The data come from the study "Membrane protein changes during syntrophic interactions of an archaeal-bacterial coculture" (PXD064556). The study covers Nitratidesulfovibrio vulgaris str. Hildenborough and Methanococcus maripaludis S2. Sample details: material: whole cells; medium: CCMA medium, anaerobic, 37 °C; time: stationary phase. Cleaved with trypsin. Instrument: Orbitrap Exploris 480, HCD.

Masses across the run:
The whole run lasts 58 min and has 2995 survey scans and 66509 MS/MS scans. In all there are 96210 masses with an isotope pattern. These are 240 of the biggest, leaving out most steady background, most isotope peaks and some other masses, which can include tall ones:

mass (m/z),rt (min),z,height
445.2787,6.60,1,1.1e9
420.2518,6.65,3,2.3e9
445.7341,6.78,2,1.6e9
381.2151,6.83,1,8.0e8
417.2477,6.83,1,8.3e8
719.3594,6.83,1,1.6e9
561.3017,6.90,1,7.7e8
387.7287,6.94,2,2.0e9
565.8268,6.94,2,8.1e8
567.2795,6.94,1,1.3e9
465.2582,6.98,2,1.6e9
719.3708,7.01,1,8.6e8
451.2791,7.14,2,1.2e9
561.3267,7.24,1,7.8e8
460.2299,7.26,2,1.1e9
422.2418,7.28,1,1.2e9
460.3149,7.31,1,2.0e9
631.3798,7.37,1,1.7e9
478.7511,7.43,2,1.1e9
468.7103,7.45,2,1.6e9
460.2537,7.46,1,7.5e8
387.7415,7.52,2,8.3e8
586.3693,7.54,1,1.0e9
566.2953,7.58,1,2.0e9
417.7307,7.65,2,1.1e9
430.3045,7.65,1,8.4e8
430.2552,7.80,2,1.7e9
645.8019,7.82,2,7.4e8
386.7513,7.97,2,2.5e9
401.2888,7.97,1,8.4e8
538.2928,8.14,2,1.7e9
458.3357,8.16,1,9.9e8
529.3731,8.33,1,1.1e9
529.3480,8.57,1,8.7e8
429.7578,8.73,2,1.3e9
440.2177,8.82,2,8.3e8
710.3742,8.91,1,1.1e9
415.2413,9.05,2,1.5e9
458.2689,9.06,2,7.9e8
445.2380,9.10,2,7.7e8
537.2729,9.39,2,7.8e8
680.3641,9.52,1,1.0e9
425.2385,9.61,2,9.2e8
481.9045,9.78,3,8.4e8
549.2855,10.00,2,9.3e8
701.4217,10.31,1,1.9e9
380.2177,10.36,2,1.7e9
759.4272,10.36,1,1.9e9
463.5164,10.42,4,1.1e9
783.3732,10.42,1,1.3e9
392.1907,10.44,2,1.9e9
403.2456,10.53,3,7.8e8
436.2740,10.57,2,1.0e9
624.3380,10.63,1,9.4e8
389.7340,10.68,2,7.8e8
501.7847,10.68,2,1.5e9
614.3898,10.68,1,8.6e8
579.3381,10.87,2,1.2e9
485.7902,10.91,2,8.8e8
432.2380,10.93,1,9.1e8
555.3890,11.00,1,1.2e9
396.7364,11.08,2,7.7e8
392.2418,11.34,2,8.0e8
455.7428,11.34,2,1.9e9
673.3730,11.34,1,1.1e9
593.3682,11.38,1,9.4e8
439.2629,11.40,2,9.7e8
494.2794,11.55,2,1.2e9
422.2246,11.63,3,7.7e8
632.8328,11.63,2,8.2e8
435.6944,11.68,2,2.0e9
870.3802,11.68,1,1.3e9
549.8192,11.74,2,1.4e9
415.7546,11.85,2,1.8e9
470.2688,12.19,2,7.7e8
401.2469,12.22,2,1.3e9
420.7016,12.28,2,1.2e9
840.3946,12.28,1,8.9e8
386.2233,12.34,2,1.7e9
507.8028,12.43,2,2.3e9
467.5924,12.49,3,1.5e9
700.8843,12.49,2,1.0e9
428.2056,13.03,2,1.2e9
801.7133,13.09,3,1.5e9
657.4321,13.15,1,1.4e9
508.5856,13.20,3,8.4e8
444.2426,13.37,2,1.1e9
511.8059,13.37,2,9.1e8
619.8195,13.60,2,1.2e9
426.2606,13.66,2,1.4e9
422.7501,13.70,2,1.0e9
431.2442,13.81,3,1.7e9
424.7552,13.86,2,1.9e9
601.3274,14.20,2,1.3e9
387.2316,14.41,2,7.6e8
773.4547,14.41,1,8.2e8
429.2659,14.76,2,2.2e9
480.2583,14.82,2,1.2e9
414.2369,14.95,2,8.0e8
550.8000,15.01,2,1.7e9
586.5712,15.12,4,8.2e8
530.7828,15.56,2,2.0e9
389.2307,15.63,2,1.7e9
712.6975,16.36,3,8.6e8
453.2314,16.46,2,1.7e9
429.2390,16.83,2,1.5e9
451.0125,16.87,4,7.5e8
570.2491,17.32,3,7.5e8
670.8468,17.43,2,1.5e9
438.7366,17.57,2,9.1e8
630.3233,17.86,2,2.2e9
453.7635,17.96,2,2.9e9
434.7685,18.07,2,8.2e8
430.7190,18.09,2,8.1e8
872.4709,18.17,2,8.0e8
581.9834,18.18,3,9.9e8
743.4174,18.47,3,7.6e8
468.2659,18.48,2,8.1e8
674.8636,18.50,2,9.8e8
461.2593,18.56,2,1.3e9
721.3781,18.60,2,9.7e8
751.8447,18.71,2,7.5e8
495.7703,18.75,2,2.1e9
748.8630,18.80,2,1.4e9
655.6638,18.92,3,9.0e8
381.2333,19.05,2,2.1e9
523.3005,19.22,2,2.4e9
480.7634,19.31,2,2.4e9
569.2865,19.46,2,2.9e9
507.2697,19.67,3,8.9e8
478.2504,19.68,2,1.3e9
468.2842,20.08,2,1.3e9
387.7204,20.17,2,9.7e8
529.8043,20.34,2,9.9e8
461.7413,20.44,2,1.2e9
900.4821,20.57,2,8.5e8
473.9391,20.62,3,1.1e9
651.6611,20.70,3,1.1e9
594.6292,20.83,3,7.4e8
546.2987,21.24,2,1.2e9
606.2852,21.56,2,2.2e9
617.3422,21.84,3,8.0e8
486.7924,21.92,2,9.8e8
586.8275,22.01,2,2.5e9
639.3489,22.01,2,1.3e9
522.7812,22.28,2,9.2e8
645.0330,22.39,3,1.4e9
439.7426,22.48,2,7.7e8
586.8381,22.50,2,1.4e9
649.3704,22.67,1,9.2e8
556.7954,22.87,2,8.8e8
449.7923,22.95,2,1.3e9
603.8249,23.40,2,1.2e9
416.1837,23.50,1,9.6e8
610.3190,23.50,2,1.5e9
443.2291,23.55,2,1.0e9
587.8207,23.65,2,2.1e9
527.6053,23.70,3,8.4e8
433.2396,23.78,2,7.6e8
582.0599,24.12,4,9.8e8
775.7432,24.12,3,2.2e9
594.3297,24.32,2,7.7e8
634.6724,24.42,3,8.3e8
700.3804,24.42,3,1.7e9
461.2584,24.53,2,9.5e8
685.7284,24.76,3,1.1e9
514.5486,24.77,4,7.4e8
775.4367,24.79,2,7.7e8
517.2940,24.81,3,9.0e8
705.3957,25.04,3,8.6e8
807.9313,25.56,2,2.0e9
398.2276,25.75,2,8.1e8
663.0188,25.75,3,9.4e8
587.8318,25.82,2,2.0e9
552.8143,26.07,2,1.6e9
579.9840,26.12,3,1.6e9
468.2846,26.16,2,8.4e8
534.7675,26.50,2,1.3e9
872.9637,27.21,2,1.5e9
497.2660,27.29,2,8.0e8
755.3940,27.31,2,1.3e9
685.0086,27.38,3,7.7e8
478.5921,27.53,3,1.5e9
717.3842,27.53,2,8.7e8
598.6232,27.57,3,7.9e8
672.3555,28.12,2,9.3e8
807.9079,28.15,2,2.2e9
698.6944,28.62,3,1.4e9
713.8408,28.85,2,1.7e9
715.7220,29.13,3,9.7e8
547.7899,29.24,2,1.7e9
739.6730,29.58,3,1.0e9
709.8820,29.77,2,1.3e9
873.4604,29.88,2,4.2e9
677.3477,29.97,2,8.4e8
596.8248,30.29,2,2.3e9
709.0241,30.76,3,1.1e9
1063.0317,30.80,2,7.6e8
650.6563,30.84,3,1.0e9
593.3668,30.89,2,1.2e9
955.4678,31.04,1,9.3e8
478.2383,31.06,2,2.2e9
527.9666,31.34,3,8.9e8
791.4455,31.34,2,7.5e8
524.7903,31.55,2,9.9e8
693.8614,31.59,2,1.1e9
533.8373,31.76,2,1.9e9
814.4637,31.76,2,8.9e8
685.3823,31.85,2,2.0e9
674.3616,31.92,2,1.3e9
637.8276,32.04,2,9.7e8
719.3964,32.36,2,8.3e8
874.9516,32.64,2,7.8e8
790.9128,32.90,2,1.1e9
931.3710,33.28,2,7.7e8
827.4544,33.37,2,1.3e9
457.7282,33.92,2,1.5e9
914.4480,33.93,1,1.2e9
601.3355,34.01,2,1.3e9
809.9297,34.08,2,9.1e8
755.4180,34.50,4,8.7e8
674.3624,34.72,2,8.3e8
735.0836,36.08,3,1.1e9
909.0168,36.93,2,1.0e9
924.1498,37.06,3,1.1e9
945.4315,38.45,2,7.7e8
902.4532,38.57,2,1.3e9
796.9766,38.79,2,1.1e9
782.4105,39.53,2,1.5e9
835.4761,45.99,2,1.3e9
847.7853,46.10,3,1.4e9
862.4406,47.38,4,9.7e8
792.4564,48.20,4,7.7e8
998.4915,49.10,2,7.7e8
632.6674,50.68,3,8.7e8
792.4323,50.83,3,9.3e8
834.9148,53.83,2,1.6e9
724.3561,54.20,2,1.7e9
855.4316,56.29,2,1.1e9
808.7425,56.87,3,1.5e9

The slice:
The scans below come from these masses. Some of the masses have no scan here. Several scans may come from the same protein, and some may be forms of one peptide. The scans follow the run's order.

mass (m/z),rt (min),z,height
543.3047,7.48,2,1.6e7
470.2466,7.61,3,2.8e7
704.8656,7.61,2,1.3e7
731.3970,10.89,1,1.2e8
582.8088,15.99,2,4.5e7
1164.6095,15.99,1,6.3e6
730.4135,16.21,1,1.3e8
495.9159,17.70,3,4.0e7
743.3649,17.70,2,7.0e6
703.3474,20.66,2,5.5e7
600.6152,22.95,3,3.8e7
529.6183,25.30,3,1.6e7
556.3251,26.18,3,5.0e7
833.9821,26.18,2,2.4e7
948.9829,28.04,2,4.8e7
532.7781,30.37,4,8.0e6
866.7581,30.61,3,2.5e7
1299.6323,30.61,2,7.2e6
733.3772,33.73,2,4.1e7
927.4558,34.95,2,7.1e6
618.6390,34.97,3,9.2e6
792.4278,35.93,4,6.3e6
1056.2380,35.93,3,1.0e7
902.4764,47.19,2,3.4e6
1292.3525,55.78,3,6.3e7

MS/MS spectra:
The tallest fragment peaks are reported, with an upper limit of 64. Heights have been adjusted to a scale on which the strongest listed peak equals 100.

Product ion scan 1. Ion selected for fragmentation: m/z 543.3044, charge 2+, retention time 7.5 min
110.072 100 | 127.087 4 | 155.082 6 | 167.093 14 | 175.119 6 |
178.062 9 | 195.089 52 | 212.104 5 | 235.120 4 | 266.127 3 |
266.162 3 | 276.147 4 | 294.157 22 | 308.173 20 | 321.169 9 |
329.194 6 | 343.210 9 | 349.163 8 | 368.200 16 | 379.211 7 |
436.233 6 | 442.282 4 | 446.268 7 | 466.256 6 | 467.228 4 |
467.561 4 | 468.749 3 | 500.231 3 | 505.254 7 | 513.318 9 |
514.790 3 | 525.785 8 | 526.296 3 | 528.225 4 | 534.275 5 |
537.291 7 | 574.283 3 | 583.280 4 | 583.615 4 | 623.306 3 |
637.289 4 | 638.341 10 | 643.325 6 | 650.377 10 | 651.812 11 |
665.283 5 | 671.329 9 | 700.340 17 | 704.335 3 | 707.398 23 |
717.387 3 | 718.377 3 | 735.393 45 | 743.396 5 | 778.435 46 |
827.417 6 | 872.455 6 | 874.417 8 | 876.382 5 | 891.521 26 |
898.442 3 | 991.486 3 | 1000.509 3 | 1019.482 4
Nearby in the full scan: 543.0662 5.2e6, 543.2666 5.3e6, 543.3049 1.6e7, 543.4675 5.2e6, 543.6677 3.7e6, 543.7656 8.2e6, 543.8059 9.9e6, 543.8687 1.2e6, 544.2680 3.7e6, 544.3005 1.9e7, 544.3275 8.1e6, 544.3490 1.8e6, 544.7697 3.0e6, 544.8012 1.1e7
Annotation:
175.119	y1 +R
343.210	y3 +PA
442.282	y4 +V
513.318	y5 +A
650.377	y6 +H
707.398	y7 +G
778.435	y8 +A
891.521	y9 +I
446.268	y9 2+
514.790	y10 2+ +H
195.089	b2 +GH
308.173	b3 +I
379.211	b4 +A
436.233	b5 +G
743.396	b8 +HAV
167.093	a2
266.127	int AGH
110.072	imm. H
Candidate: GHIAGHAVPAR [0.99]
From: SUF system FeS cluster assembly SufBD core domain-containing protein (DVU_1021, Q72DA8, Nitratidesulfovibrio vulgaris)

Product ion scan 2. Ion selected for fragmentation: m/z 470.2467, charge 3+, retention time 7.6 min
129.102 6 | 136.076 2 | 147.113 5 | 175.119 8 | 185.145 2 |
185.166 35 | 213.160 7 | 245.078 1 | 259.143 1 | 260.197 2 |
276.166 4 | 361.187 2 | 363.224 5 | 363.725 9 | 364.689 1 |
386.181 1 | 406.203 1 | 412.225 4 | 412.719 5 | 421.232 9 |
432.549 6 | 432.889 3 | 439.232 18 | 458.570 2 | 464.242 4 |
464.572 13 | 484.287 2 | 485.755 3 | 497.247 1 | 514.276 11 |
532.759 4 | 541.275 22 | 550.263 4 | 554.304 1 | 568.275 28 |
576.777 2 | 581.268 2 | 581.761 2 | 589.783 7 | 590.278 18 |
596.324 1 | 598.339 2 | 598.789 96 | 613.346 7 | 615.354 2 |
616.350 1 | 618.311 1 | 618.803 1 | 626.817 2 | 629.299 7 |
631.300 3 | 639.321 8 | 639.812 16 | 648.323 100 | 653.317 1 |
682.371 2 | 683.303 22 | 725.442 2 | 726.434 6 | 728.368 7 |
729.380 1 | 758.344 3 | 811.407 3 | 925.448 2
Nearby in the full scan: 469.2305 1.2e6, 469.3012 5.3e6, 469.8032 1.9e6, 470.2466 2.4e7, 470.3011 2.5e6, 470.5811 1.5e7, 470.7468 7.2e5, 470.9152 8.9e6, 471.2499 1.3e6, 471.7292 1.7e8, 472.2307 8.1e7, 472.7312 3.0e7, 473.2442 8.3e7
Annotation:
175.119	y1 +R
276.166	y2 +T
439.232	y3 +Y
568.275	y4 +E
683.303	y5 +D
406.203	y6 2+ +K
925.448	y7 +N
541.275	y8 2+ +R
361.187	y8 3+
598.789	y9 2+ +D
648.323	y10 2+ +V
432.549	y10 3+
213.160	b2 +LV
484.287	b4 +DR
598.339	b5 +N
726.434	b6 +K
421.232	b7 2+ +D
485.755	b8 2+ +E
259.143	y2-NH3
550.263	y4-H2O
532.759	y8-NH3 2+
589.783	y9-H2O 2+
590.278	y9-NH3 2+
639.321	y10-H2O 2+
639.812	y10-NH3 2+
412.225	b7-H2O 2+
412.719	b7-NH3 2+
185.166	a2
464.242	p-H2O 3+
464.572	p-NH3 3+
245.078	int DE
386.181	int DRN
514.276	int DRNK
136.076	imm. Y
Candidate: LVDRNKDEYTR [0.99]
From: SUF system FeS cluster assembly SufBD core domain-containing protein (DVU_1021, Q72DA8, Nitratidesulfovibrio vulgaris)

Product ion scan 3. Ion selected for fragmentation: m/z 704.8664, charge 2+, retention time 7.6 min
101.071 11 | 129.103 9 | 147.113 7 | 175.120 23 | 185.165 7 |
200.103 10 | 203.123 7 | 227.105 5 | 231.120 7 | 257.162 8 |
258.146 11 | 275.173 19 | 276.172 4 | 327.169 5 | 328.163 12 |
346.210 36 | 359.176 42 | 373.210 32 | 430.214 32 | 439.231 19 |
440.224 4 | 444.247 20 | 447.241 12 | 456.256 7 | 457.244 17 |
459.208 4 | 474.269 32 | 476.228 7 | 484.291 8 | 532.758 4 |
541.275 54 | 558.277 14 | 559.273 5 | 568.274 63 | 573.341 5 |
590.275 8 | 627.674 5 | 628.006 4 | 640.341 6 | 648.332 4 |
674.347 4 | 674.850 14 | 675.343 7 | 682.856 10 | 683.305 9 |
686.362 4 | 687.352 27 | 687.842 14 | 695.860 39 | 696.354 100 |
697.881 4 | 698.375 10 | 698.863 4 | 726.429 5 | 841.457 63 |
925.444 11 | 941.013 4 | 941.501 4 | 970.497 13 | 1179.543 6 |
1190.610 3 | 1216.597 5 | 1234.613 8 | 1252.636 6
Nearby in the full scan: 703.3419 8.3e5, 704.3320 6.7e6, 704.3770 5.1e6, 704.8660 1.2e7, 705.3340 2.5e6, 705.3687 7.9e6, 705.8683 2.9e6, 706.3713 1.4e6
Same neutral mass as scan 2, at another charge and at about the same time. Recurring here: scan 2's b6, y1, y2, y3, y4, y5, y7 and y8 2+.
Annotation:
175.120	y1 +R
276.172	y2 +T
439.231	y3 +Y
568.274	y4 +E
683.305	y5 +D
925.444	y7 +NK
541.275	y8 2+ +R
484.291	b4
726.429	b6 +NK
841.457	b7 +D
970.497	b8 +E
1234.613	b10 +YT
532.758	y8-NH3 2+
1179.543	y9-NH3
590.275	y9-NH3 2+
558.277	b9-H2O 2+
1216.597	b10-H2O
185.165	a2
695.860	p-H2O 2+
696.354	p-NH3 2+
Candidate: LVDRNKDEYTR [0.99]
From: SUF system FeS cluster assembly SufBD core domain-containing protein (DVU_1021, Q72DA8, Nitratidesulfovibrio vulgaris)

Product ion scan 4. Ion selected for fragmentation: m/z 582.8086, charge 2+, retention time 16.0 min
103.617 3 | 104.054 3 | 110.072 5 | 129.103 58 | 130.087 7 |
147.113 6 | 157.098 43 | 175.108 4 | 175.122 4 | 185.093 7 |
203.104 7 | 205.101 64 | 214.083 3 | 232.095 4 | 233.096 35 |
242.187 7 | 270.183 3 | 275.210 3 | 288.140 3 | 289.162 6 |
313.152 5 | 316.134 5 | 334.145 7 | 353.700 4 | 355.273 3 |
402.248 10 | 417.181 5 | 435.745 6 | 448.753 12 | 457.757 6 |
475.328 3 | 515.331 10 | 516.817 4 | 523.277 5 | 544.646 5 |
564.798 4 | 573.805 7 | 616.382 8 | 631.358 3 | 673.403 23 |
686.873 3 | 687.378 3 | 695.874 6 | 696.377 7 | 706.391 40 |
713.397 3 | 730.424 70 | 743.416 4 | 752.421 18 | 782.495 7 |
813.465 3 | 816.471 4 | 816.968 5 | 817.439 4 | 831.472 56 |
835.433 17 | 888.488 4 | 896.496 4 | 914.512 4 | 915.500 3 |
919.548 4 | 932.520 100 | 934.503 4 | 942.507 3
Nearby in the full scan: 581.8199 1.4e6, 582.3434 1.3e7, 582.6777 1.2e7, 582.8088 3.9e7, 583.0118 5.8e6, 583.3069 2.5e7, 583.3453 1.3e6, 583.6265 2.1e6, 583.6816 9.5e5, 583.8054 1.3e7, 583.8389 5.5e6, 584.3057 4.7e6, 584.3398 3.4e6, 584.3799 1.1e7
Annotation:
175.122	y1 +R
289.162	y2 +N
402.248	y3 +I
515.331	y4 +I
616.382	y5 +T
673.403	y6 +G
730.424	y7 +G
831.472	y8 +T
932.520	y9 +T
233.096	b2 +TM
334.145	b3 +T
713.397	y7-NH3
813.465	y8-H2O
914.512	y9-H2O
915.500	y9-NH3
457.757	y9-H2O 2+
523.277	y10-H2O 2+
316.134	b3-H2O
417.181	b4-H2O
205.101	a2
573.805	p-H2O 2+
175.108	int TT-CO
185.093	int TT-H2O
203.104	int TT
104.054	imm. M
Candidate: TMTTGGTIINR [0.99]
From: SUF system FeS cluster assembly SufBD core domain-containing protein (DVU_1021, Q72DA8, Nitratidesulfovibrio vulgaris)
Another precursor seems to contribute: IKIENDLHGHISLKK (3+, m/z 582.34): y1 147.113, b2 242.187, y2 275.210, b3 355.273, y4 475.328, y7 782.495, y8 919.548

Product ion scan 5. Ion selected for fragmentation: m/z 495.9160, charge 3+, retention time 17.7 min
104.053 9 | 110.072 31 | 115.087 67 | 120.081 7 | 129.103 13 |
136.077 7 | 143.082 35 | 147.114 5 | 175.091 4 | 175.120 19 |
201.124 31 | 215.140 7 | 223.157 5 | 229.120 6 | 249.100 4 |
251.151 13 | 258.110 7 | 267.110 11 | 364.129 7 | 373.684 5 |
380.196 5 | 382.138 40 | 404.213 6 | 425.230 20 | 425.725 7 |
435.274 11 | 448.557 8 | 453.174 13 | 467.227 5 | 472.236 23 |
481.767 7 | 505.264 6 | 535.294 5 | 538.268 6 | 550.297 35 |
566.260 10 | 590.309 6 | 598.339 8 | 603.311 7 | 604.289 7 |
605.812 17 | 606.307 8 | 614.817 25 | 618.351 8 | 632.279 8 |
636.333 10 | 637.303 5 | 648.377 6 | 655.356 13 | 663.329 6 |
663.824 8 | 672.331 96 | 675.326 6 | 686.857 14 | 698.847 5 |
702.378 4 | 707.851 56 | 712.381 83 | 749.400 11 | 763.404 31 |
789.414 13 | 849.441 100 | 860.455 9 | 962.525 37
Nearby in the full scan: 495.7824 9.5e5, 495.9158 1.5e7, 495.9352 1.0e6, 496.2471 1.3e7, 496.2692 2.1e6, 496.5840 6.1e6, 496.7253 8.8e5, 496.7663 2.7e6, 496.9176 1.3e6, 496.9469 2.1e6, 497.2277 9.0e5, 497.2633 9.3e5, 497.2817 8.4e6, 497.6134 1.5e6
Annotation:
175.120	y1 +R
435.274	y3 +FI
598.339	y4 +Y
655.356	y5 +G
712.381	y6 +G
849.441	y7 +H
962.525	y8 +L
481.767	y8 2+
550.297	y9 2+ +H
614.817	y10 2+ +E
672.331	y11 2+ +D
448.557	y11 3+
707.851	y12 2+ +A
472.236	y12 3+
143.082	b2 +AA
258.110	b3 +D
637.303	b6 +EHL
605.812	y10-H2O 2+
606.307	y10-NH3 2+
663.329	y11-H2O 2+
663.824	y11-NH3 2+
698.847	y12-H2O 2+
115.087	a2
223.157	int HL-CO
249.100	int EH-H2O
251.151	int HL
267.110	int EH
364.129	int DEH-H2O
380.196	int EHL
382.138	int DEH
453.174	int ADEH
110.072	imm. H
120.081	imm. F
136.077	imm. Y
Candidate: AADEHLHGGYFIR [0.99]
From: SUF system FeS cluster assembly SufBD core domain-containing protein (DVU_1021, Q72DA8, Nitratidesulfovibrio vulgaris)

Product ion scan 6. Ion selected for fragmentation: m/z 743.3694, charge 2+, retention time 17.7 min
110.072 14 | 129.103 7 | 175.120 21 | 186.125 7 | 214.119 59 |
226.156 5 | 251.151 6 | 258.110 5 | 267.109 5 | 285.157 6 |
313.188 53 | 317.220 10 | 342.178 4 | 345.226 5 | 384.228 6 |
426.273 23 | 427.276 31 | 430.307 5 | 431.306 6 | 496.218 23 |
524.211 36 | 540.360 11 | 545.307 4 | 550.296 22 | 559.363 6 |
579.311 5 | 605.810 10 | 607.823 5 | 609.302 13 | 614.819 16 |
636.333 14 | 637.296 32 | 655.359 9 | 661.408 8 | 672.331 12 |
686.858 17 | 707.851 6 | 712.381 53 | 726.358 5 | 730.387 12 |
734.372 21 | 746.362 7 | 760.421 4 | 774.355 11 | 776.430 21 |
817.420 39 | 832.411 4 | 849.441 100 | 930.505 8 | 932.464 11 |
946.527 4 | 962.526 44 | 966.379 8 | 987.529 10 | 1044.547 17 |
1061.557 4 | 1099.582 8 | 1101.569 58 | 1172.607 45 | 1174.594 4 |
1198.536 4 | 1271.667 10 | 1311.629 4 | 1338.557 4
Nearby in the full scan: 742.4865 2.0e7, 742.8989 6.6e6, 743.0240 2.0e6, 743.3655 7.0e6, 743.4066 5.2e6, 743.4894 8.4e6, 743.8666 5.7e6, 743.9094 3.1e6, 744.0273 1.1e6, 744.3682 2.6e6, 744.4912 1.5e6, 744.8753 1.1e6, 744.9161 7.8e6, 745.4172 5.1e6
Same neutral mass as scan 5, in a different charge state and at about the same time. The peaks in common include that scan's y5, y6, y7, y8, y9 2+, y10 2+, y11 2+ and y12 2+.
Annotation:
175.120	y1 +R
655.359	y5
712.381	y6 +G
849.441	y7 +H
962.526	y8 +L
1099.582	y9 +H
550.296	y9 2+
614.819	y10 2+ +E
672.331	y11 2+ +D
707.851	y12 2+ +A
258.110	b3 +AAD
524.211	b5 +EH
637.296	b6 +L
774.355	b7 +H
1198.536	b11
1311.629	b12 +I
832.411	y7-NH3
605.810	y10-H2O 2+
496.218	a5
609.302	a6
746.362	a7
251.151	int HL
267.109	int EH
110.072	imm. H
Candidate: AADEHLHGGYFIR [0.99]
From: SUF system FeS cluster assembly SufBD core domain-containing protein (DVU_1021, Q72DA8, Nitratidesulfovibrio vulgaris)

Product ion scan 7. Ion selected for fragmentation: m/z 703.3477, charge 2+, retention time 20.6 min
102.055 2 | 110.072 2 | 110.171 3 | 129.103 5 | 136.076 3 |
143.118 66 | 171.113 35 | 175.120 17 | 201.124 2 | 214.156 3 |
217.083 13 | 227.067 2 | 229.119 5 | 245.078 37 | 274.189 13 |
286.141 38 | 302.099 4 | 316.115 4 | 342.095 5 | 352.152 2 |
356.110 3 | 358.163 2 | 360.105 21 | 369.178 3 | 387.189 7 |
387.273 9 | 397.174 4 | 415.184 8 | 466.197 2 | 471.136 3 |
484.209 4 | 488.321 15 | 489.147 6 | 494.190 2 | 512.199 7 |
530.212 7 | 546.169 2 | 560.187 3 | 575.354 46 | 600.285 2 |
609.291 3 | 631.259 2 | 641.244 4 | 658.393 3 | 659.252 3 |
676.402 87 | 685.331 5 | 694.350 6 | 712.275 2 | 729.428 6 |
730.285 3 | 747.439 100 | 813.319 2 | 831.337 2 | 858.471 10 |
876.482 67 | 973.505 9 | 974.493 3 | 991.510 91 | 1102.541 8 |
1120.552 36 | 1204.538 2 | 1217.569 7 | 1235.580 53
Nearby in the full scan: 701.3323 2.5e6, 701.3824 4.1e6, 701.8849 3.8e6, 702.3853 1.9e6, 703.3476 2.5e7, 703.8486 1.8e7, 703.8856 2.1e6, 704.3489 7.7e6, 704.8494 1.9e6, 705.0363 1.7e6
Annotation:
175.120	y1 +R
274.189	y2 +V
387.273	y3 +I
488.321	y4 +T
575.354	y5 +S
676.402	y6 +T
747.439	y7 +A
876.482	y8 +E
991.510	y9 +D
1120.552	y10 +E
1235.580	y11 +D
171.113	b2 +GL
286.141	b3 +D
415.184	b4 +E
530.212	b5 +D
659.252	b6 +E
730.285	b7 +A
831.337	b8 +T
658.393	y6-H2O
729.428	y7-H2O
858.471	y8-H2O
973.505	y9-H2O
1102.541	y10-H2O
1217.569	y11-H2O
609.291	y11-H2O 2+
397.174	b4-H2O
512.199	b5-H2O
641.244	b6-H2O
712.275	b7-H2O
143.118	a2
387.189	a4
631.259	a6
201.124	int LD-CO
217.083	int DE-CO
227.067	int DE-H2O
229.119	int LD
245.078	int DE
316.115	int DEA
342.095	int DED-H2O
358.163	int LDE
360.105	int DED
489.147	int DEDE
102.055	imm. E
Candidate: GLDEDEATSTIVR [0.99]
From: SUF system FeS cluster assembly SufBD core domain-containing protein (DVU_1021, Q72DA8, Nitratidesulfovibrio vulgaris)

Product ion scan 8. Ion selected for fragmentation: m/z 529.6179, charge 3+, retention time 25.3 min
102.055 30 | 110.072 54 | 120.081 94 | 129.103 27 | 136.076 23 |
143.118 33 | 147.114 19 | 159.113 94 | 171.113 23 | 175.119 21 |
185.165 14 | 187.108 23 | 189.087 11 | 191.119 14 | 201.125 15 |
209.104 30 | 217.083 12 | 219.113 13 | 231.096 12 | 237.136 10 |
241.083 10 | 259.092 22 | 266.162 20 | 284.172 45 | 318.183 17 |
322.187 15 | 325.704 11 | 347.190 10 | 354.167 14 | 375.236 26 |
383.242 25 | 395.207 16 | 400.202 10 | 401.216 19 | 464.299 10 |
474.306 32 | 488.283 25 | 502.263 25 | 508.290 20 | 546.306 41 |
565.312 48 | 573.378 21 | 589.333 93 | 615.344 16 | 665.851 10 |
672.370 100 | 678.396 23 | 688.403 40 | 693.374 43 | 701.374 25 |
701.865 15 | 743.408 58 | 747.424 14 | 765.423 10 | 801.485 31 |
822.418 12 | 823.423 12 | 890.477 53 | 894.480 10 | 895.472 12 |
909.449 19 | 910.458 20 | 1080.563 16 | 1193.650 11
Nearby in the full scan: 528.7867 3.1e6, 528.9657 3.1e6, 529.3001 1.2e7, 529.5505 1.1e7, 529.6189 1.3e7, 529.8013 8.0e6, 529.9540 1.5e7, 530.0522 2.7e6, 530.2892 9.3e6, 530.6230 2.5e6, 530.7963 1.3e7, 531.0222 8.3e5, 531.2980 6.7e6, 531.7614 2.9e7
Annotation:
147.114	y1 +K
284.172	y2 +H
383.242	y3 +V
546.306	y4 +Y
693.374	y5 +F
347.190	y5 2+
822.418	y6 +E
909.449	y7 +S
187.108	b2 +SV
395.207	b4 +AH
508.290	b5 +L
565.312	b6 +G
678.396	b7 +I
765.423	b8 +S
894.480	b9 +E
129.103	y1-H2O
266.162	y2-H2O
747.424	b8-H2O
159.113	a2
322.187	int AHL
400.202	int YVH
102.055	imm. E
110.072	imm. H
120.081	imm. F
136.076	imm. Y
823.423	y6 isotope
910.458	y7 isotope
Candidate: SVAHLGISEFYVHK [0.99]
From: SUF system FeS cluster assembly SufBD core domain-containing protein (DVU_1021, Q72DA8, Nitratidesulfovibrio vulgaris)

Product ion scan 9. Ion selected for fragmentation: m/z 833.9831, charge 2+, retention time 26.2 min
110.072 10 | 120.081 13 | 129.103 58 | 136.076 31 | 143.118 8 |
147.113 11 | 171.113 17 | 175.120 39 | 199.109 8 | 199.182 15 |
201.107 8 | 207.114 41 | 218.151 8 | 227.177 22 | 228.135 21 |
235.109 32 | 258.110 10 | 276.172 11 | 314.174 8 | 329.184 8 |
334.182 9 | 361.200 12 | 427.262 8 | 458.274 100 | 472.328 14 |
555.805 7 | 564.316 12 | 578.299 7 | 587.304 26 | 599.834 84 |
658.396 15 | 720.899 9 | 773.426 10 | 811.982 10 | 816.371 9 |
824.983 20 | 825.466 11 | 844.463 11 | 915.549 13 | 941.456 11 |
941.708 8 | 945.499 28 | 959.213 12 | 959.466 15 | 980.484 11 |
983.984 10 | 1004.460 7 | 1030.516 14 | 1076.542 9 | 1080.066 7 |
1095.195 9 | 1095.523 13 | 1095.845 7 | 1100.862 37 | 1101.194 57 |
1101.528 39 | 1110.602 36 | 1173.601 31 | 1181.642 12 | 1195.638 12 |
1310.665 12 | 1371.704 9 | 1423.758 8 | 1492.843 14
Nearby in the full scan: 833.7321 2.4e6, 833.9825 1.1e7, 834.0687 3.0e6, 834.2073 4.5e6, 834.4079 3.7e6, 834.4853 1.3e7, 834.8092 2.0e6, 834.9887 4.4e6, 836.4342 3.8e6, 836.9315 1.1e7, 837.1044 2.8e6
Annotation:
175.120	y1 +R
472.328	y4 +IIA
658.396	y6 +GE
915.549	y8 +TR
458.274	y8 2+
564.316	y10 2+ +PD
599.834	y11 2+ +A
720.899	y13 2+ +LE
227.177	b2 +IL
1195.638	b11
1492.843	b14 +IIA
1110.602	y10-NH3
555.805	y10-NH3 2+
1181.642	y11-NH3
1310.665	y12-NH3
1423.758	y13-NH3
199.182	a2
824.983	p-H2O 2+
825.466	p-NH3 2+
314.174	int LEA
Candidate: ILLEAPDTRGEIIAR [0.99]
From: SUF system FeS cluster assembly SufBD core domain-containing protein (DVU_1021, Q72DA8, Nitratidesulfovibrio vulgaris)

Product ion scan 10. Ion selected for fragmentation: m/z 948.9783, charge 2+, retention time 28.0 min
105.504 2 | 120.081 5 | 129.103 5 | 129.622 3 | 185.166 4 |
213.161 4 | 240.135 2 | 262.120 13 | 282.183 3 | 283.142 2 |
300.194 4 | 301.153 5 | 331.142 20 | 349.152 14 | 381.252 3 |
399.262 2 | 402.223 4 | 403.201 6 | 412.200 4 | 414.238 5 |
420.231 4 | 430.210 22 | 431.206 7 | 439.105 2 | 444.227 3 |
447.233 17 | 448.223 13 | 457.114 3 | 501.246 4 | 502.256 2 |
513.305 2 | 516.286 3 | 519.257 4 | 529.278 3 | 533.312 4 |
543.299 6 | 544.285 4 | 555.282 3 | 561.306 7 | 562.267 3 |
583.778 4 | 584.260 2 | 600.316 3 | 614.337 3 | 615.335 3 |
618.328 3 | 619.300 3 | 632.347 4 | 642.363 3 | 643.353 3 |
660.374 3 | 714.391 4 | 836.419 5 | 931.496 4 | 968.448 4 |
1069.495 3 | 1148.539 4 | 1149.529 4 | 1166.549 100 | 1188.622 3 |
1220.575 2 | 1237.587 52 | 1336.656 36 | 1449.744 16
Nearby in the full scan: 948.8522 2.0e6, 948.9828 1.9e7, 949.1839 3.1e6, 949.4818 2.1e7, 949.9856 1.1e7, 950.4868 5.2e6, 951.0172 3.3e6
Annotation:
447.233	y4
968.448	y9
1069.495	y10 +T
1166.549	y11 +P
583.778	y11 2+
1237.587	y12 +A
619.300	y12 2+
1336.656	y13 +V
1449.744	y14 +I
262.120	b2 +FN
349.152	b3 +S
448.223	b4 +V
561.306	b5 +I
660.374	b6 +V
1148.539	y11-H2O
1149.529	y11-NH3
331.142	b3-H2O
430.210	b4-H2O
543.299	b5-H2O
544.285	b5-NH3
642.363	b6-H2O
643.353	b6-NH3
714.391	b7-NH3
533.312	a5
185.166	int VI-CO
213.161	int VI
282.183	int SVI-H2O
283.142	int NSV-H2O
300.194	int SVI
301.153	int NSV
381.252	int IVAP
399.262	int SVIV
414.238	int NSVI
120.081	imm. F
Candidate: FNSVIVAPTGSYVDTGNR [0.99]
From: SUF system FeS cluster assembly SufBD core domain-containing protein (DVU_1021, Q72DA8, Nitratidesulfovibrio vulgaris)

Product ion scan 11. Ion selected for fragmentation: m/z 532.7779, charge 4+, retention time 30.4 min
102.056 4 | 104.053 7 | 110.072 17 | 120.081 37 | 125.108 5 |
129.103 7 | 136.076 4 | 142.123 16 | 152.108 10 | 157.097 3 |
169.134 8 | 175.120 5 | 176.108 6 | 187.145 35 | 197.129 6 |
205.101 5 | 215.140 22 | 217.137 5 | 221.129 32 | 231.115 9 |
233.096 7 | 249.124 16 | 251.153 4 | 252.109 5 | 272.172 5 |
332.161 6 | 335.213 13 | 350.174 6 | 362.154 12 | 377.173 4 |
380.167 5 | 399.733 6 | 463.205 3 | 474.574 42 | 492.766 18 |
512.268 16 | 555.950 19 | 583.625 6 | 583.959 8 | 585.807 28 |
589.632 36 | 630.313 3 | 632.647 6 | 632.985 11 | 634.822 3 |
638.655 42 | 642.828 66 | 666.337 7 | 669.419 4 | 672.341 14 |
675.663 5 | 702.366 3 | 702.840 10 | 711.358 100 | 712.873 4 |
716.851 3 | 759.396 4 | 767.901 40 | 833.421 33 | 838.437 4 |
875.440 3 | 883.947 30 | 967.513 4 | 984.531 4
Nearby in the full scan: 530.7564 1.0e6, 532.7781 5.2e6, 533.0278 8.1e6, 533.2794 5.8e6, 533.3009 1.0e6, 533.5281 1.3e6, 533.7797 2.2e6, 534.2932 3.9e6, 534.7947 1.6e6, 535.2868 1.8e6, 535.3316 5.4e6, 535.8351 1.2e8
Annotation:
175.120	y1 +R
272.172	y2 +P
669.419	y6
335.213	y6 2+
399.733	y7 2+ +E
984.531	y9 +GE
492.766	y9 2+
585.807	y10 2+ +W
642.828	y11 2+ +N
711.358	y12 2+ +H
474.574	y12 3+
767.901	y13 2+ +I
512.268	y13 3+
833.421	y14 2+ +M
555.950	y14 3+
883.947	y15 2+ +T
589.632	y15 3+
638.655	y16 3+ +F
672.341	y17 3+ +T
215.140	b2 +LT
702.840	y12-NH3 2+
197.129	b2-H2O
187.145	a2
205.101	int TM-CO
221.129	int TF-CO
231.115	int TF-H2O
233.096	int TM
249.124	int TF
251.153	int IH
252.109	int HN
332.161	int TFT-H2O
350.174	int TFT
362.154	int FTM-H2O
380.167	int FTM
102.056	imm. E
104.053	imm. M
110.072	imm. H
120.081	imm. F
Candidate: LTFTMIHNWGEEAAVRPR [0.99]
From: SUF system FeS cluster assembly SufBD core domain-containing protein (DVU_1021, Q72DA8, Nitratidesulfovibrio vulgaris)

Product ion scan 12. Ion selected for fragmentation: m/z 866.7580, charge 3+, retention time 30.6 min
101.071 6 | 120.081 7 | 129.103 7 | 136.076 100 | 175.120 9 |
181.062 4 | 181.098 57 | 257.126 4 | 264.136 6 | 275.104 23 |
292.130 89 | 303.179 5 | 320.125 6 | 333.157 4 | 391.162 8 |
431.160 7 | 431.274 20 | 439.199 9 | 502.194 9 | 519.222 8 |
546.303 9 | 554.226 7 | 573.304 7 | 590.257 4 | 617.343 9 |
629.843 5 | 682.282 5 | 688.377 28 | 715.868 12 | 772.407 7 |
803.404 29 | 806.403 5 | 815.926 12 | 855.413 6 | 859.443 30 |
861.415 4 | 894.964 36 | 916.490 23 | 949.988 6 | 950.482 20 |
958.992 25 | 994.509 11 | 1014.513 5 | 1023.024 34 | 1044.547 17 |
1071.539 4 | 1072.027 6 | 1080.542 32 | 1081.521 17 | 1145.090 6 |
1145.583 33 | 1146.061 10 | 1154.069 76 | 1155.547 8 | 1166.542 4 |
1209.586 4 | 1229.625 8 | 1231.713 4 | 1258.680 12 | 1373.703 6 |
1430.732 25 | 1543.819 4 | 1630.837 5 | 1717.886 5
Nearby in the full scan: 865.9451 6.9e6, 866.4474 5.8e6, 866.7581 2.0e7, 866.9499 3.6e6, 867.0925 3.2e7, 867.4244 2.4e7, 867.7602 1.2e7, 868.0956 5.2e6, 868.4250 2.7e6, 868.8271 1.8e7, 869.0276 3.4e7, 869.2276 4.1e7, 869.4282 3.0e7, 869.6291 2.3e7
Annotation:
175.120	y1 +R
303.179	y2 +Q
431.274	y3 +K
546.303	y4 +D
617.343	y5 +A
688.377	y6 +A
803.404	y7 +D
916.490	y8 +L
1044.547	y9 +Q
573.304	y10 2+ +T
1258.680	y11 +L
629.843	y11 2+
1373.703	y12 +D
1430.732	y13 +G
715.868	y13 2+
1543.819	y14 +I
772.407	y14 2+
1630.837	y15 +S
815.926	y15 2+
1717.886	y16 +S
859.443	y16 2+
894.964	y17 2+ +A
958.992	y18 2+ +Q
994.509	y19 2+ +A
1023.024	y20 2+ +G
1080.542	y21 2+ +D
1154.069	y22 2+ +F
292.130	b2 +YQ
439.199	b3 +F
554.226	b4 +D
682.282	b6 +GA
949.988	y18-H2O 2+
950.482	y18-NH3 2+
1014.513	y20-NH3 2+
1071.539	y21-H2O 2+
1072.027	y21-NH3 2+
1209.586	y23-NH3 2+
275.104	b2-NH3
264.136	a2
257.126	int GAQ
320.125	int FDG
391.162	int QFD
101.071	imm. Q
120.081	imm. F
136.076	imm. Y
Candidate: YQFDGAQASSIGDLTQLDAADKQR [0.99]
From: SUF system FeS cluster assembly SufBD core domain-containing protein (DVU_1021, Q72DA8, Nitratidesulfovibrio vulgaris)

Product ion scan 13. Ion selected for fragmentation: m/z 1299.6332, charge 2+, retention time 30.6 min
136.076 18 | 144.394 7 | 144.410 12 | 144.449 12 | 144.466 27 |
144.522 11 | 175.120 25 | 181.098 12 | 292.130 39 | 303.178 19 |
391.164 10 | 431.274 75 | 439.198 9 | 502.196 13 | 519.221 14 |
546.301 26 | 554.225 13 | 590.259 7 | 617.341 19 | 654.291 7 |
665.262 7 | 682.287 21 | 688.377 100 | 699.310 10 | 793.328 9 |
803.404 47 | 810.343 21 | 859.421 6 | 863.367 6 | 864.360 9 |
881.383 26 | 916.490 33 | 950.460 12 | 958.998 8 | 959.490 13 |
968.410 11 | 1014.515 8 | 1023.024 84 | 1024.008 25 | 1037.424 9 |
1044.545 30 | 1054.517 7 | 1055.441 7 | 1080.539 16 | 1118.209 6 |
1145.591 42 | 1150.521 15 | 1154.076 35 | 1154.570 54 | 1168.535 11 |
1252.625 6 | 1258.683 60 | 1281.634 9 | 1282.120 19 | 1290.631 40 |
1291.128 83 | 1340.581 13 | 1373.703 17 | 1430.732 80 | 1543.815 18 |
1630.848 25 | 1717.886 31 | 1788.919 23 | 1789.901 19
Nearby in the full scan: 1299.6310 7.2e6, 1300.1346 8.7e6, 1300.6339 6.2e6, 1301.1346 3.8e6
Same neutral mass as scan 12, at another charge and at about the same time. The peaks in common include scan 12's y13, y14, y15, y16, y18 2+, y20 2+, y21 2+ and y22 2+.
Annotation:
175.120	y1 +R
303.178	y2 +Q
431.274	y3 +K
546.301	y4 +D
617.341	y5 +A
688.377	y6 +A
803.404	y7 +D
916.490	y8 +L
1044.545	y9 +Q
1145.591	y10 +T
1258.683	y11 +L
1373.703	y12 +D
1430.732	y13 +G
1543.815	y14 +I
1630.848	y15 +S
1717.886	y16 +S
1788.919	y17 +A
958.998	y18 2+ +Q
1023.024	y20 2+ +GA
1080.539	y21 2+ +D
1154.076	y22 2+ +F
292.130	b2 +YQ
439.198	b3 +F
554.225	b4 +D
682.287	b6 +GA
810.343	b7 +Q
881.383	b8 +A
968.410	b9 +S
1055.441	b10 +S
1168.535	b11 +I
1340.581	b13 +GD
1014.515	y20-NH3 2+
665.262	b6-NH3
793.328	b7-NH3
863.367	b8-H2O
864.360	b8-NH3
1150.521	b11-H2O
654.291	a6
1290.631	p-H2O 2+
1291.128	p-NH3 2+
391.164	int QFD
136.076	imm. Y
1154.570	y22 2+ isotope
Candidate: YQFDGAQASSIGDLTQLDAADKQR [0.99]
From: SUF system FeS cluster assembly SufBD core domain-containing protein (DVU_1021, Q72DA8, Nitratidesulfovibrio vulgaris)

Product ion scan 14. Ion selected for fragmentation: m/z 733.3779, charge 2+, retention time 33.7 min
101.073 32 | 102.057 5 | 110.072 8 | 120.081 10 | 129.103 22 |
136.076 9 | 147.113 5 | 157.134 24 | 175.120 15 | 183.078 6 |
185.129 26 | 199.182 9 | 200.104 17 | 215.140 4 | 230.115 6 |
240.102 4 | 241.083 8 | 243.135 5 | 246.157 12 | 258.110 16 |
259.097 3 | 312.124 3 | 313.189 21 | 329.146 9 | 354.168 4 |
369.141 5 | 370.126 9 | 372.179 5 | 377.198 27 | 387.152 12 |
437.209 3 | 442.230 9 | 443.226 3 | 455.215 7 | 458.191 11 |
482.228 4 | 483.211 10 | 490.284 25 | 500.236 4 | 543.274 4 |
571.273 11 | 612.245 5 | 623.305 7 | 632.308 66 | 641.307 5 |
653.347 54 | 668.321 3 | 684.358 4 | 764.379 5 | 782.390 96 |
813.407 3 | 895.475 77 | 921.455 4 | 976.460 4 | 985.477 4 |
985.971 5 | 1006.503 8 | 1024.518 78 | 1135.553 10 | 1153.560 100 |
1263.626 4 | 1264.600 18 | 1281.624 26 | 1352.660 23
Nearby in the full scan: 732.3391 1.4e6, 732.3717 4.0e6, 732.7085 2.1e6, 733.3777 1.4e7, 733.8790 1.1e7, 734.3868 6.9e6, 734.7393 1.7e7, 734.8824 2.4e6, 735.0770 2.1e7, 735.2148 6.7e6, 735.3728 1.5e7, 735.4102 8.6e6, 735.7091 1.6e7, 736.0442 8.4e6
Annotation:
175.120	y1 +R
246.157	y2 +A
377.198	y3 +M
490.284	y4 +L
653.347	y5 +Y
782.390	y6 +E
895.475	y7 +I
1024.518	y8 +E
1153.560	y9 +E
1281.624	y10 +Q
1352.660	y11 +A
185.129	b2 +IA
313.189	b3 +Q
442.230	b4 +E
571.273	b5 +E
684.358	b6 +I
813.407	b7 +E
976.460	b8 +Y
764.379	y6-H2O
1006.503	y8-H2O
1135.553	y9-H2O
1264.600	y10-NH3
632.308	y10-H2O 2+
668.321	y11-NH3 2+
157.134	a2
200.104	int AQ
215.140	int EI-CO
230.115	int QE-CO
243.135	int EI
258.110	int QE
329.146	int AQE
354.168	int EEI-H2O
369.141	int QEE-H2O
372.179	int EEI
387.152	int QEE
458.191	int AQEE
500.236	int QEEI
101.073	imm. Q
102.057	imm. E
136.076	imm. Y
Candidate: IAQEEIEYLMAR [0.99]
From: SUF system FeS cluster assembly SufBD core domain-containing protein (DVU_1021, Q72DA8, Nitratidesulfovibrio vulgaris)

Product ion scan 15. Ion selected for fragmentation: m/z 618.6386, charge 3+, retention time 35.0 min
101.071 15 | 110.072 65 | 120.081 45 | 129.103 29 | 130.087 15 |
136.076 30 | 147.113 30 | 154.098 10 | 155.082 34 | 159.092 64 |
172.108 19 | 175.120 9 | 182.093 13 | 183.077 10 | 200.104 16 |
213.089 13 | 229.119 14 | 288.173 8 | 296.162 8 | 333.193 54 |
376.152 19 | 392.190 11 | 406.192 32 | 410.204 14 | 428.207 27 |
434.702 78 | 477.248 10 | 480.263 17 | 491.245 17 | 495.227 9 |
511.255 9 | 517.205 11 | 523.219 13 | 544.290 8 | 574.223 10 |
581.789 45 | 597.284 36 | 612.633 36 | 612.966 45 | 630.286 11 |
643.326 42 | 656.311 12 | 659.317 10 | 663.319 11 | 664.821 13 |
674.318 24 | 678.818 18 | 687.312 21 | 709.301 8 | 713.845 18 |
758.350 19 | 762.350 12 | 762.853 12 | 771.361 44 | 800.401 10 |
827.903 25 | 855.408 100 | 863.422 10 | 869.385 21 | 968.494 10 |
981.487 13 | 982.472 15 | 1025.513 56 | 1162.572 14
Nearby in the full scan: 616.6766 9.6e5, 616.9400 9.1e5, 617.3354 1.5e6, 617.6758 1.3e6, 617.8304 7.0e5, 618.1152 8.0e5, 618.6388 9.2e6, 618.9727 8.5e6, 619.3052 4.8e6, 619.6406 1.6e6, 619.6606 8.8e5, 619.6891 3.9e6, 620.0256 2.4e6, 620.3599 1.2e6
Annotation:
147.113	y1 +K
333.193	y2 +W
480.263	y3 +F
643.326	y4 +Y
758.350	y5 +D
855.408	y6 +P
968.494	y7 +L
1025.513	y8 +G
1162.572	y9 +H
581.789	y9 2+
663.319	y10 2+ +Y
713.845	y11 2+ +T
771.361	y12 2+ +D
827.903	y13 2+ +L
863.422	y14 2+ +A
200.104	b2 +QA
129.103	y1-H2O
130.087	y1-NH3
762.350	y12-H2O 2+
762.853	y12-NH3 2+
182.093	b2-H2O
183.077	b2-NH3
296.162	b3-NH3
410.204	b4-H2O
511.255	b5-H2O
674.318	b6-H2O
406.192	b7-H2O 2+
869.385	b8-NH3
434.702	b8-H2O 2+
981.487	b9-H2O
982.472	b9-NH3
491.245	b9-H2O 2+
597.284	b11-H2O 2+
678.818	b12-H2O 2+
101.071	a1
172.108	a2
612.633	p-H2O 3+
612.966	p-NH3 3+
213.089	int PD
229.119	int LD
376.152	int PDY
517.205	int DTYH
523.219	int PDYF
709.301	int PDYFW
110.072	imm. H
120.081	imm. F
136.076	imm. Y
159.092	imm. W
Candidate: QALDTYHGLPDYFWK [0.99]
From: SUF system FeS cluster assembly SufBD core domain-containing protein (DVU_1021, Q72DA8, Nitratidesulfovibrio vulgaris)

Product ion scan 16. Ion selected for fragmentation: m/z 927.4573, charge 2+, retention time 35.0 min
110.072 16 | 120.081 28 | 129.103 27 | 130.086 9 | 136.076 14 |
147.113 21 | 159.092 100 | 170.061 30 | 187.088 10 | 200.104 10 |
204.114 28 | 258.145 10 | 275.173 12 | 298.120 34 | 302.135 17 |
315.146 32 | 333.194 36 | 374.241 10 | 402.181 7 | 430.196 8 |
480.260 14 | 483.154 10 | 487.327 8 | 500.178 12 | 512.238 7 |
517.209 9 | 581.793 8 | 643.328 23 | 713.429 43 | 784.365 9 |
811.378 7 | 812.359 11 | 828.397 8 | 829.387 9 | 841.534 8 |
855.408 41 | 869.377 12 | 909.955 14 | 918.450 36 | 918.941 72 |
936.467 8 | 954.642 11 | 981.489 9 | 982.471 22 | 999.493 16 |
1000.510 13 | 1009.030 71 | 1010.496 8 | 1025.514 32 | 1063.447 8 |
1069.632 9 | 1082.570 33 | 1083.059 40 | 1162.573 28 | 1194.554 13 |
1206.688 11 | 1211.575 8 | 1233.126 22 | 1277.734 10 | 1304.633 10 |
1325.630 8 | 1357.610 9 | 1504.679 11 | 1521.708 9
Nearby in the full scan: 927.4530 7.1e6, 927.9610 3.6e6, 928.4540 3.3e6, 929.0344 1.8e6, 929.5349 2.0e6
Same neutral mass as scan 15, in a different charge state and at about the same time. Recurring here: that scan's y1, y2, y3, y4, y6, y8, y9 and y9 2+.
Annotation:
147.113	y1 +K
333.194	y2 +W
480.260	y3 +F
643.328	y4 +Y
855.408	y6 +PD
1025.514	y8 +GL
1162.573	y9 +H
581.793	y9 2+
1325.630	y10 +Y
200.104	b2 +QA
829.387	b7
999.493	b9 +GL
1211.575	b11 +PD
1521.708	b13 +YF
129.103	y1-H2O
130.086	y1-NH3
512.238	b5-NH3
811.378	b7-H2O
812.359	b7-NH3
869.377	b8-NH3
981.489	b9-H2O
982.471	b9-NH3
1194.554	b11-NH3
1357.610	b12-NH3
1504.679	b13-NH3
918.450	p-H2O 2+
918.941	p-NH3 2+
402.181	int TYH
517.209	int DTYH
110.072	imm. H
120.081	imm. F
136.076	imm. Y
159.092	imm. W
Candidate: QALDTYHGLPDYFWK [0.99]
From: SUF system FeS cluster assembly SufBD core domain-containing protein (DVU_1021, Q72DA8, Nitratidesulfovibrio vulgaris)

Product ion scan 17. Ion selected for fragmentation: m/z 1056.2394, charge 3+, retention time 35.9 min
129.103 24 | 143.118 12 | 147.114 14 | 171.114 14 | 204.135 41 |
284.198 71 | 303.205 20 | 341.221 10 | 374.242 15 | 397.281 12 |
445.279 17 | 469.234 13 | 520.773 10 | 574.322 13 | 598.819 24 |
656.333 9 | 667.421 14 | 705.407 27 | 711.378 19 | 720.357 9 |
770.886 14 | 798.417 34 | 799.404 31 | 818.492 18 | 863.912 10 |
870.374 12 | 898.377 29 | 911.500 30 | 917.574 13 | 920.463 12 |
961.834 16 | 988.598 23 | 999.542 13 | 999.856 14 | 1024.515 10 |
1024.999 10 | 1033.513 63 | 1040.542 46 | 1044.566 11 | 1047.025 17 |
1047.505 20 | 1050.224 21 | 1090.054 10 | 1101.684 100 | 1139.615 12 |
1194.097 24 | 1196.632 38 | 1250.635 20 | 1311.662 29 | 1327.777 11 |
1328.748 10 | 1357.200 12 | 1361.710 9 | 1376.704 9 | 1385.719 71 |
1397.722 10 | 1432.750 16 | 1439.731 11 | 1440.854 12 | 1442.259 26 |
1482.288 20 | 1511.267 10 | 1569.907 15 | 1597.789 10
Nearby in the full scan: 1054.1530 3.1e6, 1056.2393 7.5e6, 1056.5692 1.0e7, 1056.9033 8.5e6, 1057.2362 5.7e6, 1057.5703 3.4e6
Annotation:
147.114	y1 +K
204.135	y2 +G
303.205	y3 +V
374.242	y4 +A
445.279	y5 +A
574.322	y6 +E
711.378	y7 +H
798.417	y8 +S
911.500	y9 +L
1040.542	y10 +E
520.773	y10 2+
1139.615	y11 +V
1196.632	y12 +G
598.819	y12 2+
1311.662	y13 +D
656.333	y13 2+
1439.731	y14 +Q
720.357	y14 2+
770.886	y15 2+ +T
1597.789	y16 +G
799.404	y16 2+
863.912	y17 2+ +E
920.463	y18 2+ +L
1033.513	y20 2+ +PE
1090.054	y21 2+ +I
1194.097	y23 2+ +HA
1250.635	y24 2+ +I
1357.200	y27 2+ +GGV
1385.719	y28 2+ +G
1442.259	y29 2+ +L
961.834	y29 3+
171.114	b2 +GL
284.198	b3 +I
397.281	b4 +L
667.421	b8
988.598	b11 +IHA
1101.684	b12 +I
1327.777	b14 +PE
1440.854	b15 +L
1569.907	b16 +E
1361.710	b27 2+
1432.750	b29 2+ +AA
1482.288	b30 2+ +V
129.103	y1-H2O
1024.515	y20-H2O 2+
1024.999	y20-NH3 2+
1376.704	y28-H2O 2+
143.118	a2
1050.224	p-H2O 3+
341.221	int ILGG
469.234	int PELE
Candidate: GLILGGGVIHAIPELEGTQDGVELSHEAAVGK [0.99]
From: SUF system FeS cluster assembly SufBD core domain-containing protein (DVU_1021, Q72DA8, Nitratidesulfovibrio vulgaris)

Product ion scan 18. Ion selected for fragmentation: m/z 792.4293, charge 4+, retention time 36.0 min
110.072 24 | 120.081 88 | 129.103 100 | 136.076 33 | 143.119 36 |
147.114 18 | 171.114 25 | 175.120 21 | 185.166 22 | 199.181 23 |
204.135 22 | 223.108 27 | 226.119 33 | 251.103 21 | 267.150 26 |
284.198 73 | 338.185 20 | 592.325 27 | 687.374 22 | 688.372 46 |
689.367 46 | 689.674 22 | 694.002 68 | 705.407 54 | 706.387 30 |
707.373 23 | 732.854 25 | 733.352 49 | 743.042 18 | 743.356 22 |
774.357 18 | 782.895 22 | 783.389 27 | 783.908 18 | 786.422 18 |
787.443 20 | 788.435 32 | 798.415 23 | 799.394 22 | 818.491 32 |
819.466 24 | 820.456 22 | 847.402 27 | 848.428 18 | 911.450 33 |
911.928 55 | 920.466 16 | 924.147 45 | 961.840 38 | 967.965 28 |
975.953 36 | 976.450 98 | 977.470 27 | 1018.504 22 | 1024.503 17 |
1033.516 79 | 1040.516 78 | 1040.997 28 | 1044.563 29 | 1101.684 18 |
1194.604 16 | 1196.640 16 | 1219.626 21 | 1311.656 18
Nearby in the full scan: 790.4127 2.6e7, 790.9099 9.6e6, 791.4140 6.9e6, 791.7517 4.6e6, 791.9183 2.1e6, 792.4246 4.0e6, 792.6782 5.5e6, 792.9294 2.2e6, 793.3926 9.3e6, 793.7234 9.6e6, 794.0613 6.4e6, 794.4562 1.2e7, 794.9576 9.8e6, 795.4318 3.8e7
Same neutral mass as scan 17, at another charge and at about the same time. Recurring here: scan 17's y2, y8, y12, y13, y16 2+, y18 2+, y20 2+ and y29 3+.
Annotation:
147.114	y1 +K
204.135	y2 +G
798.415	y8
1196.640	y12
1311.656	y13 +D
799.394	y16 2+ +GTQ
920.466	y18 2+ +LE
1033.516	y20 2+ +PE
924.147	y28 3+
961.840	y29 3+ +L
171.114	b2 +GL
284.198	b3 +I
1101.684	b12
129.103	y1-H2O
911.450	y18-H2O 2+
1024.503	y20-H2O 2+
143.119	a2
338.185	int LSH
110.072	imm. H
Candidate: GLILGGGVIHAIPELEGTQDGVELSHEAAVGK [0.90]
From: SUF system FeS cluster assembly SufBD core domain-containing protein (DVU_1021, Q72DA8, Nitratidesulfovibrio vulgaris)

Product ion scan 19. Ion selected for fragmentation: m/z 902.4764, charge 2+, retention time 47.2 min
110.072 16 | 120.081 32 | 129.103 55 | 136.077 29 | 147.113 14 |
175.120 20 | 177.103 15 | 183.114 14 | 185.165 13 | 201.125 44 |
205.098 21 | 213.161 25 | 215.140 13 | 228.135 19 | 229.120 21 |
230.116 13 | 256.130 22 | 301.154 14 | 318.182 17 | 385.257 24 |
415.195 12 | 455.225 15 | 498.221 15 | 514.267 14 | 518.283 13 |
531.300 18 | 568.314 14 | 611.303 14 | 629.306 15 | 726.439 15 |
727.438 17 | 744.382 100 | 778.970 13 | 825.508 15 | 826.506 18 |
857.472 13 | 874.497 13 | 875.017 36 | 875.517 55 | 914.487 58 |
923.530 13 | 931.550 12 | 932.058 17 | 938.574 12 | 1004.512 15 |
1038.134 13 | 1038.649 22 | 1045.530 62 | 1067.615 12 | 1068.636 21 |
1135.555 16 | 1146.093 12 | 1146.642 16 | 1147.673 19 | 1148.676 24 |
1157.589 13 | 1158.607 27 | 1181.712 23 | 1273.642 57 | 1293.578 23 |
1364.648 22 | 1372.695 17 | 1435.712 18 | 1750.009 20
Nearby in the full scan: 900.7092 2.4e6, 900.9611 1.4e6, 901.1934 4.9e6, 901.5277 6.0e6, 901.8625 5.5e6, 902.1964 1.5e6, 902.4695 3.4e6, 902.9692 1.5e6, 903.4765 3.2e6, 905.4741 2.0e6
Annotation:
147.113	y1 +K
518.283	y4 +ELE
744.382	y6 +PE
857.472	y7 +L
914.487	y8 +G
1045.530	y9 +M
1158.607	y10 +I
1273.642	y11 +D
1372.695	y12 +V
205.098	b2 +GF
318.182	b3 +L
531.300	b5 +NV
129.103	y1-H2O
415.195	b4-NH3
514.267	b5-NH3
177.103	a2
120.081	imm. F
Candidate: GFLNVDIMGLPEELEK [0.90]
From: SUF system FeS cluster assembly SufBD core domain-containing protein (DVU_1021, Q72DA8, Nitratidesulfovibrio vulgaris)

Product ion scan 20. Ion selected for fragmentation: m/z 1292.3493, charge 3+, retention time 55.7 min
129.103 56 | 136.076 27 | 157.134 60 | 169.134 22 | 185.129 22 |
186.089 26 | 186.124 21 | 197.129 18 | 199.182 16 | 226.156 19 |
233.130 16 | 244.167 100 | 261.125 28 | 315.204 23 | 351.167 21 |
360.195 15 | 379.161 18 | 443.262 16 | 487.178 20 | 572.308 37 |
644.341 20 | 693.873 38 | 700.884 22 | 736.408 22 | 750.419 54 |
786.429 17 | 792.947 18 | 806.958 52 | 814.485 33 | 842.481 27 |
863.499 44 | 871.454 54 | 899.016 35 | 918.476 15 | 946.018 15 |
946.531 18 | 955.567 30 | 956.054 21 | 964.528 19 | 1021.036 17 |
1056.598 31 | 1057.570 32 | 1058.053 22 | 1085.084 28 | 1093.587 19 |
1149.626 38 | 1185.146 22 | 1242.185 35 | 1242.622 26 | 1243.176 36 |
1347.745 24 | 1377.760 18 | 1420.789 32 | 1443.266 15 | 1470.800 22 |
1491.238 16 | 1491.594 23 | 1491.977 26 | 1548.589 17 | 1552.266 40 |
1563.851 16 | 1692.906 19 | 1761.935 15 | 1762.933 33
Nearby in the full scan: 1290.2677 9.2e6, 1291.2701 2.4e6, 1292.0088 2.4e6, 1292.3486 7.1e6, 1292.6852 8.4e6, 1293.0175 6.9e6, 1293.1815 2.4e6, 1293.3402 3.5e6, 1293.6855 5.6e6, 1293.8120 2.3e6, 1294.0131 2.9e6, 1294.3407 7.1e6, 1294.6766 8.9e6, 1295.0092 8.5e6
Annotation:
814.485	y8
1762.933	y16
946.018	y17 2+ +K
1420.789	y25 2+
136.076	imm. Y
Candidate: SAGYLEEDAVFLSNYVLLKPVTDLQ[Deamidated]MYPTITLGGR [0.30]; SAGYLEEDAVFLSNYVLLKPVTDLQMYPTITLGGR[Deamidated] [0.25]
Same sequence; the site is what is uncertain.
From: SUF system FeS cluster assembly SufBD core domain-containing protein (DVU_1021, Q72DA8, Nitratidesulfovibrio vulgaris), if the peptide is right

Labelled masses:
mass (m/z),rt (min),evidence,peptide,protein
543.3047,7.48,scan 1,GHIAGHAVPAR,SUF system FeS cluster assembly SufBD core domain-containing protein (Q72DA8)
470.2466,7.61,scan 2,LVDRNKDEYTR,SUF system FeS cluster assembly SufBD core domain-containing protein (Q72DA8)
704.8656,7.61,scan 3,LVDRNKDEYTR,SUF system FeS cluster assembly SufBD core domain-containing protein (Q72DA8)
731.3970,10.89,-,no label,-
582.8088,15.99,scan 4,TMTTGGTIINR,SUF system FeS cluster assembly SufBD core domain-containing protein (Q72DA8)
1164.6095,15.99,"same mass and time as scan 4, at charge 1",TMTTGGTIINR,SUF system FeS cluster assembly SufBD core domain-containing protein (Q72DA8)
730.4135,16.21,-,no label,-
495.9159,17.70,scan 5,AADEHLHGGYFIR,SUF system FeS cluster assembly SufBD core domain-containing protein (Q72DA8)
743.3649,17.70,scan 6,AADEHLHGGYFIR,SUF system FeS cluster assembly SufBD core domain-containing protein (Q72DA8)
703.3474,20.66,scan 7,GLDEDEATSTIVR,SUF system FeS cluster assembly SufBD core domain-containing protein (Q72DA8)
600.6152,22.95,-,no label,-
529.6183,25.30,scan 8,SVAHLGISEFYVHK,SUF system FeS cluster assembly SufBD core domain-containing protein (Q72DA8)
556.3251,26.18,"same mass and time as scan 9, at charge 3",ILLEAPDTRGEIIAR,SUF system FeS cluster assembly SufBD core domain-containing protein (Q72DA8)
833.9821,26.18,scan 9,ILLEAPDTRGEIIAR,SUF system FeS cluster assembly SufBD core domain-containing protein (Q72DA8)
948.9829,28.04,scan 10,FNSVIVAPTGSYVDTGNR,SUF system FeS cluster assembly SufBD core domain-containing protein (Q72DA8)
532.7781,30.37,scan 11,LTFTMIHNWGEEAAVRPR,SUF system FeS cluster assembly SufBD core domain-containing protein (Q72DA8)
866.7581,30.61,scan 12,YQFDGAQASSIGDLTQLDAADKQR,SUF system FeS cluster assembly SufBD core domain-containing protein (Q72DA8)
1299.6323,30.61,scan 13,YQFDGAQASSIGDLTQLDAADKQR,SUF system FeS cluster assembly SufBD core domain-containing protein (Q72DA8)
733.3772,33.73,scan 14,IAQEEIEYLMAR,SUF system FeS cluster assembly SufBD core domain-containing protein (Q72DA8)
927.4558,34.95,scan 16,QALDTYHGLPDYFWK,SUF system FeS cluster assembly SufBD core domain-containing protein (Q72DA8)
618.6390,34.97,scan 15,QALDTYHGLPDYFWK,SUF system FeS cluster assembly SufBD core domain-containing protein (Q72DA8)
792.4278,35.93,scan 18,GLILGGGVIHAIPELEGTQDGVELSHEAAVGK,SUF system FeS cluster assembly SufBD core domain-containing protein (Q72DA8)
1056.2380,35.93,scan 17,GLILGGGVIHAIPELEGTQDGVELSHEAAVGK,SUF system FeS cluster assembly SufBD core domain-containing protein (Q72DA8)
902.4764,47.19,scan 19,GFLNVDIMGLPEELEK,SUF system FeS cluster assembly SufBD core domain-containing protein (Q72DA8)
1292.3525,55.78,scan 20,SAGYLEEDAVFLSNYVLLKPVTDLQ[Deamidated]MYPTITLGGR (only a guess),"SUF system FeS cluster assembly SufBD core domain-containing protein (Q72DA8), if the peptide is right"

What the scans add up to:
- Scans 1, 2, 3, 4, 5, 6, 7, 8, 9, 10, 11, 12, 13, 14, 15, 16, 17, 18 and 19: 14 peptides of SUF system FeS cluster assembly SufBD core domain-containing protein (DVU_1021, Q72DA8, Nitratidesulfovibrio vulgaris). These scans cover residues 11-34, 75-113, 165-178, 182-199, 240-294 and 301-373 of its 388 residues. Scan 20 may belong here too.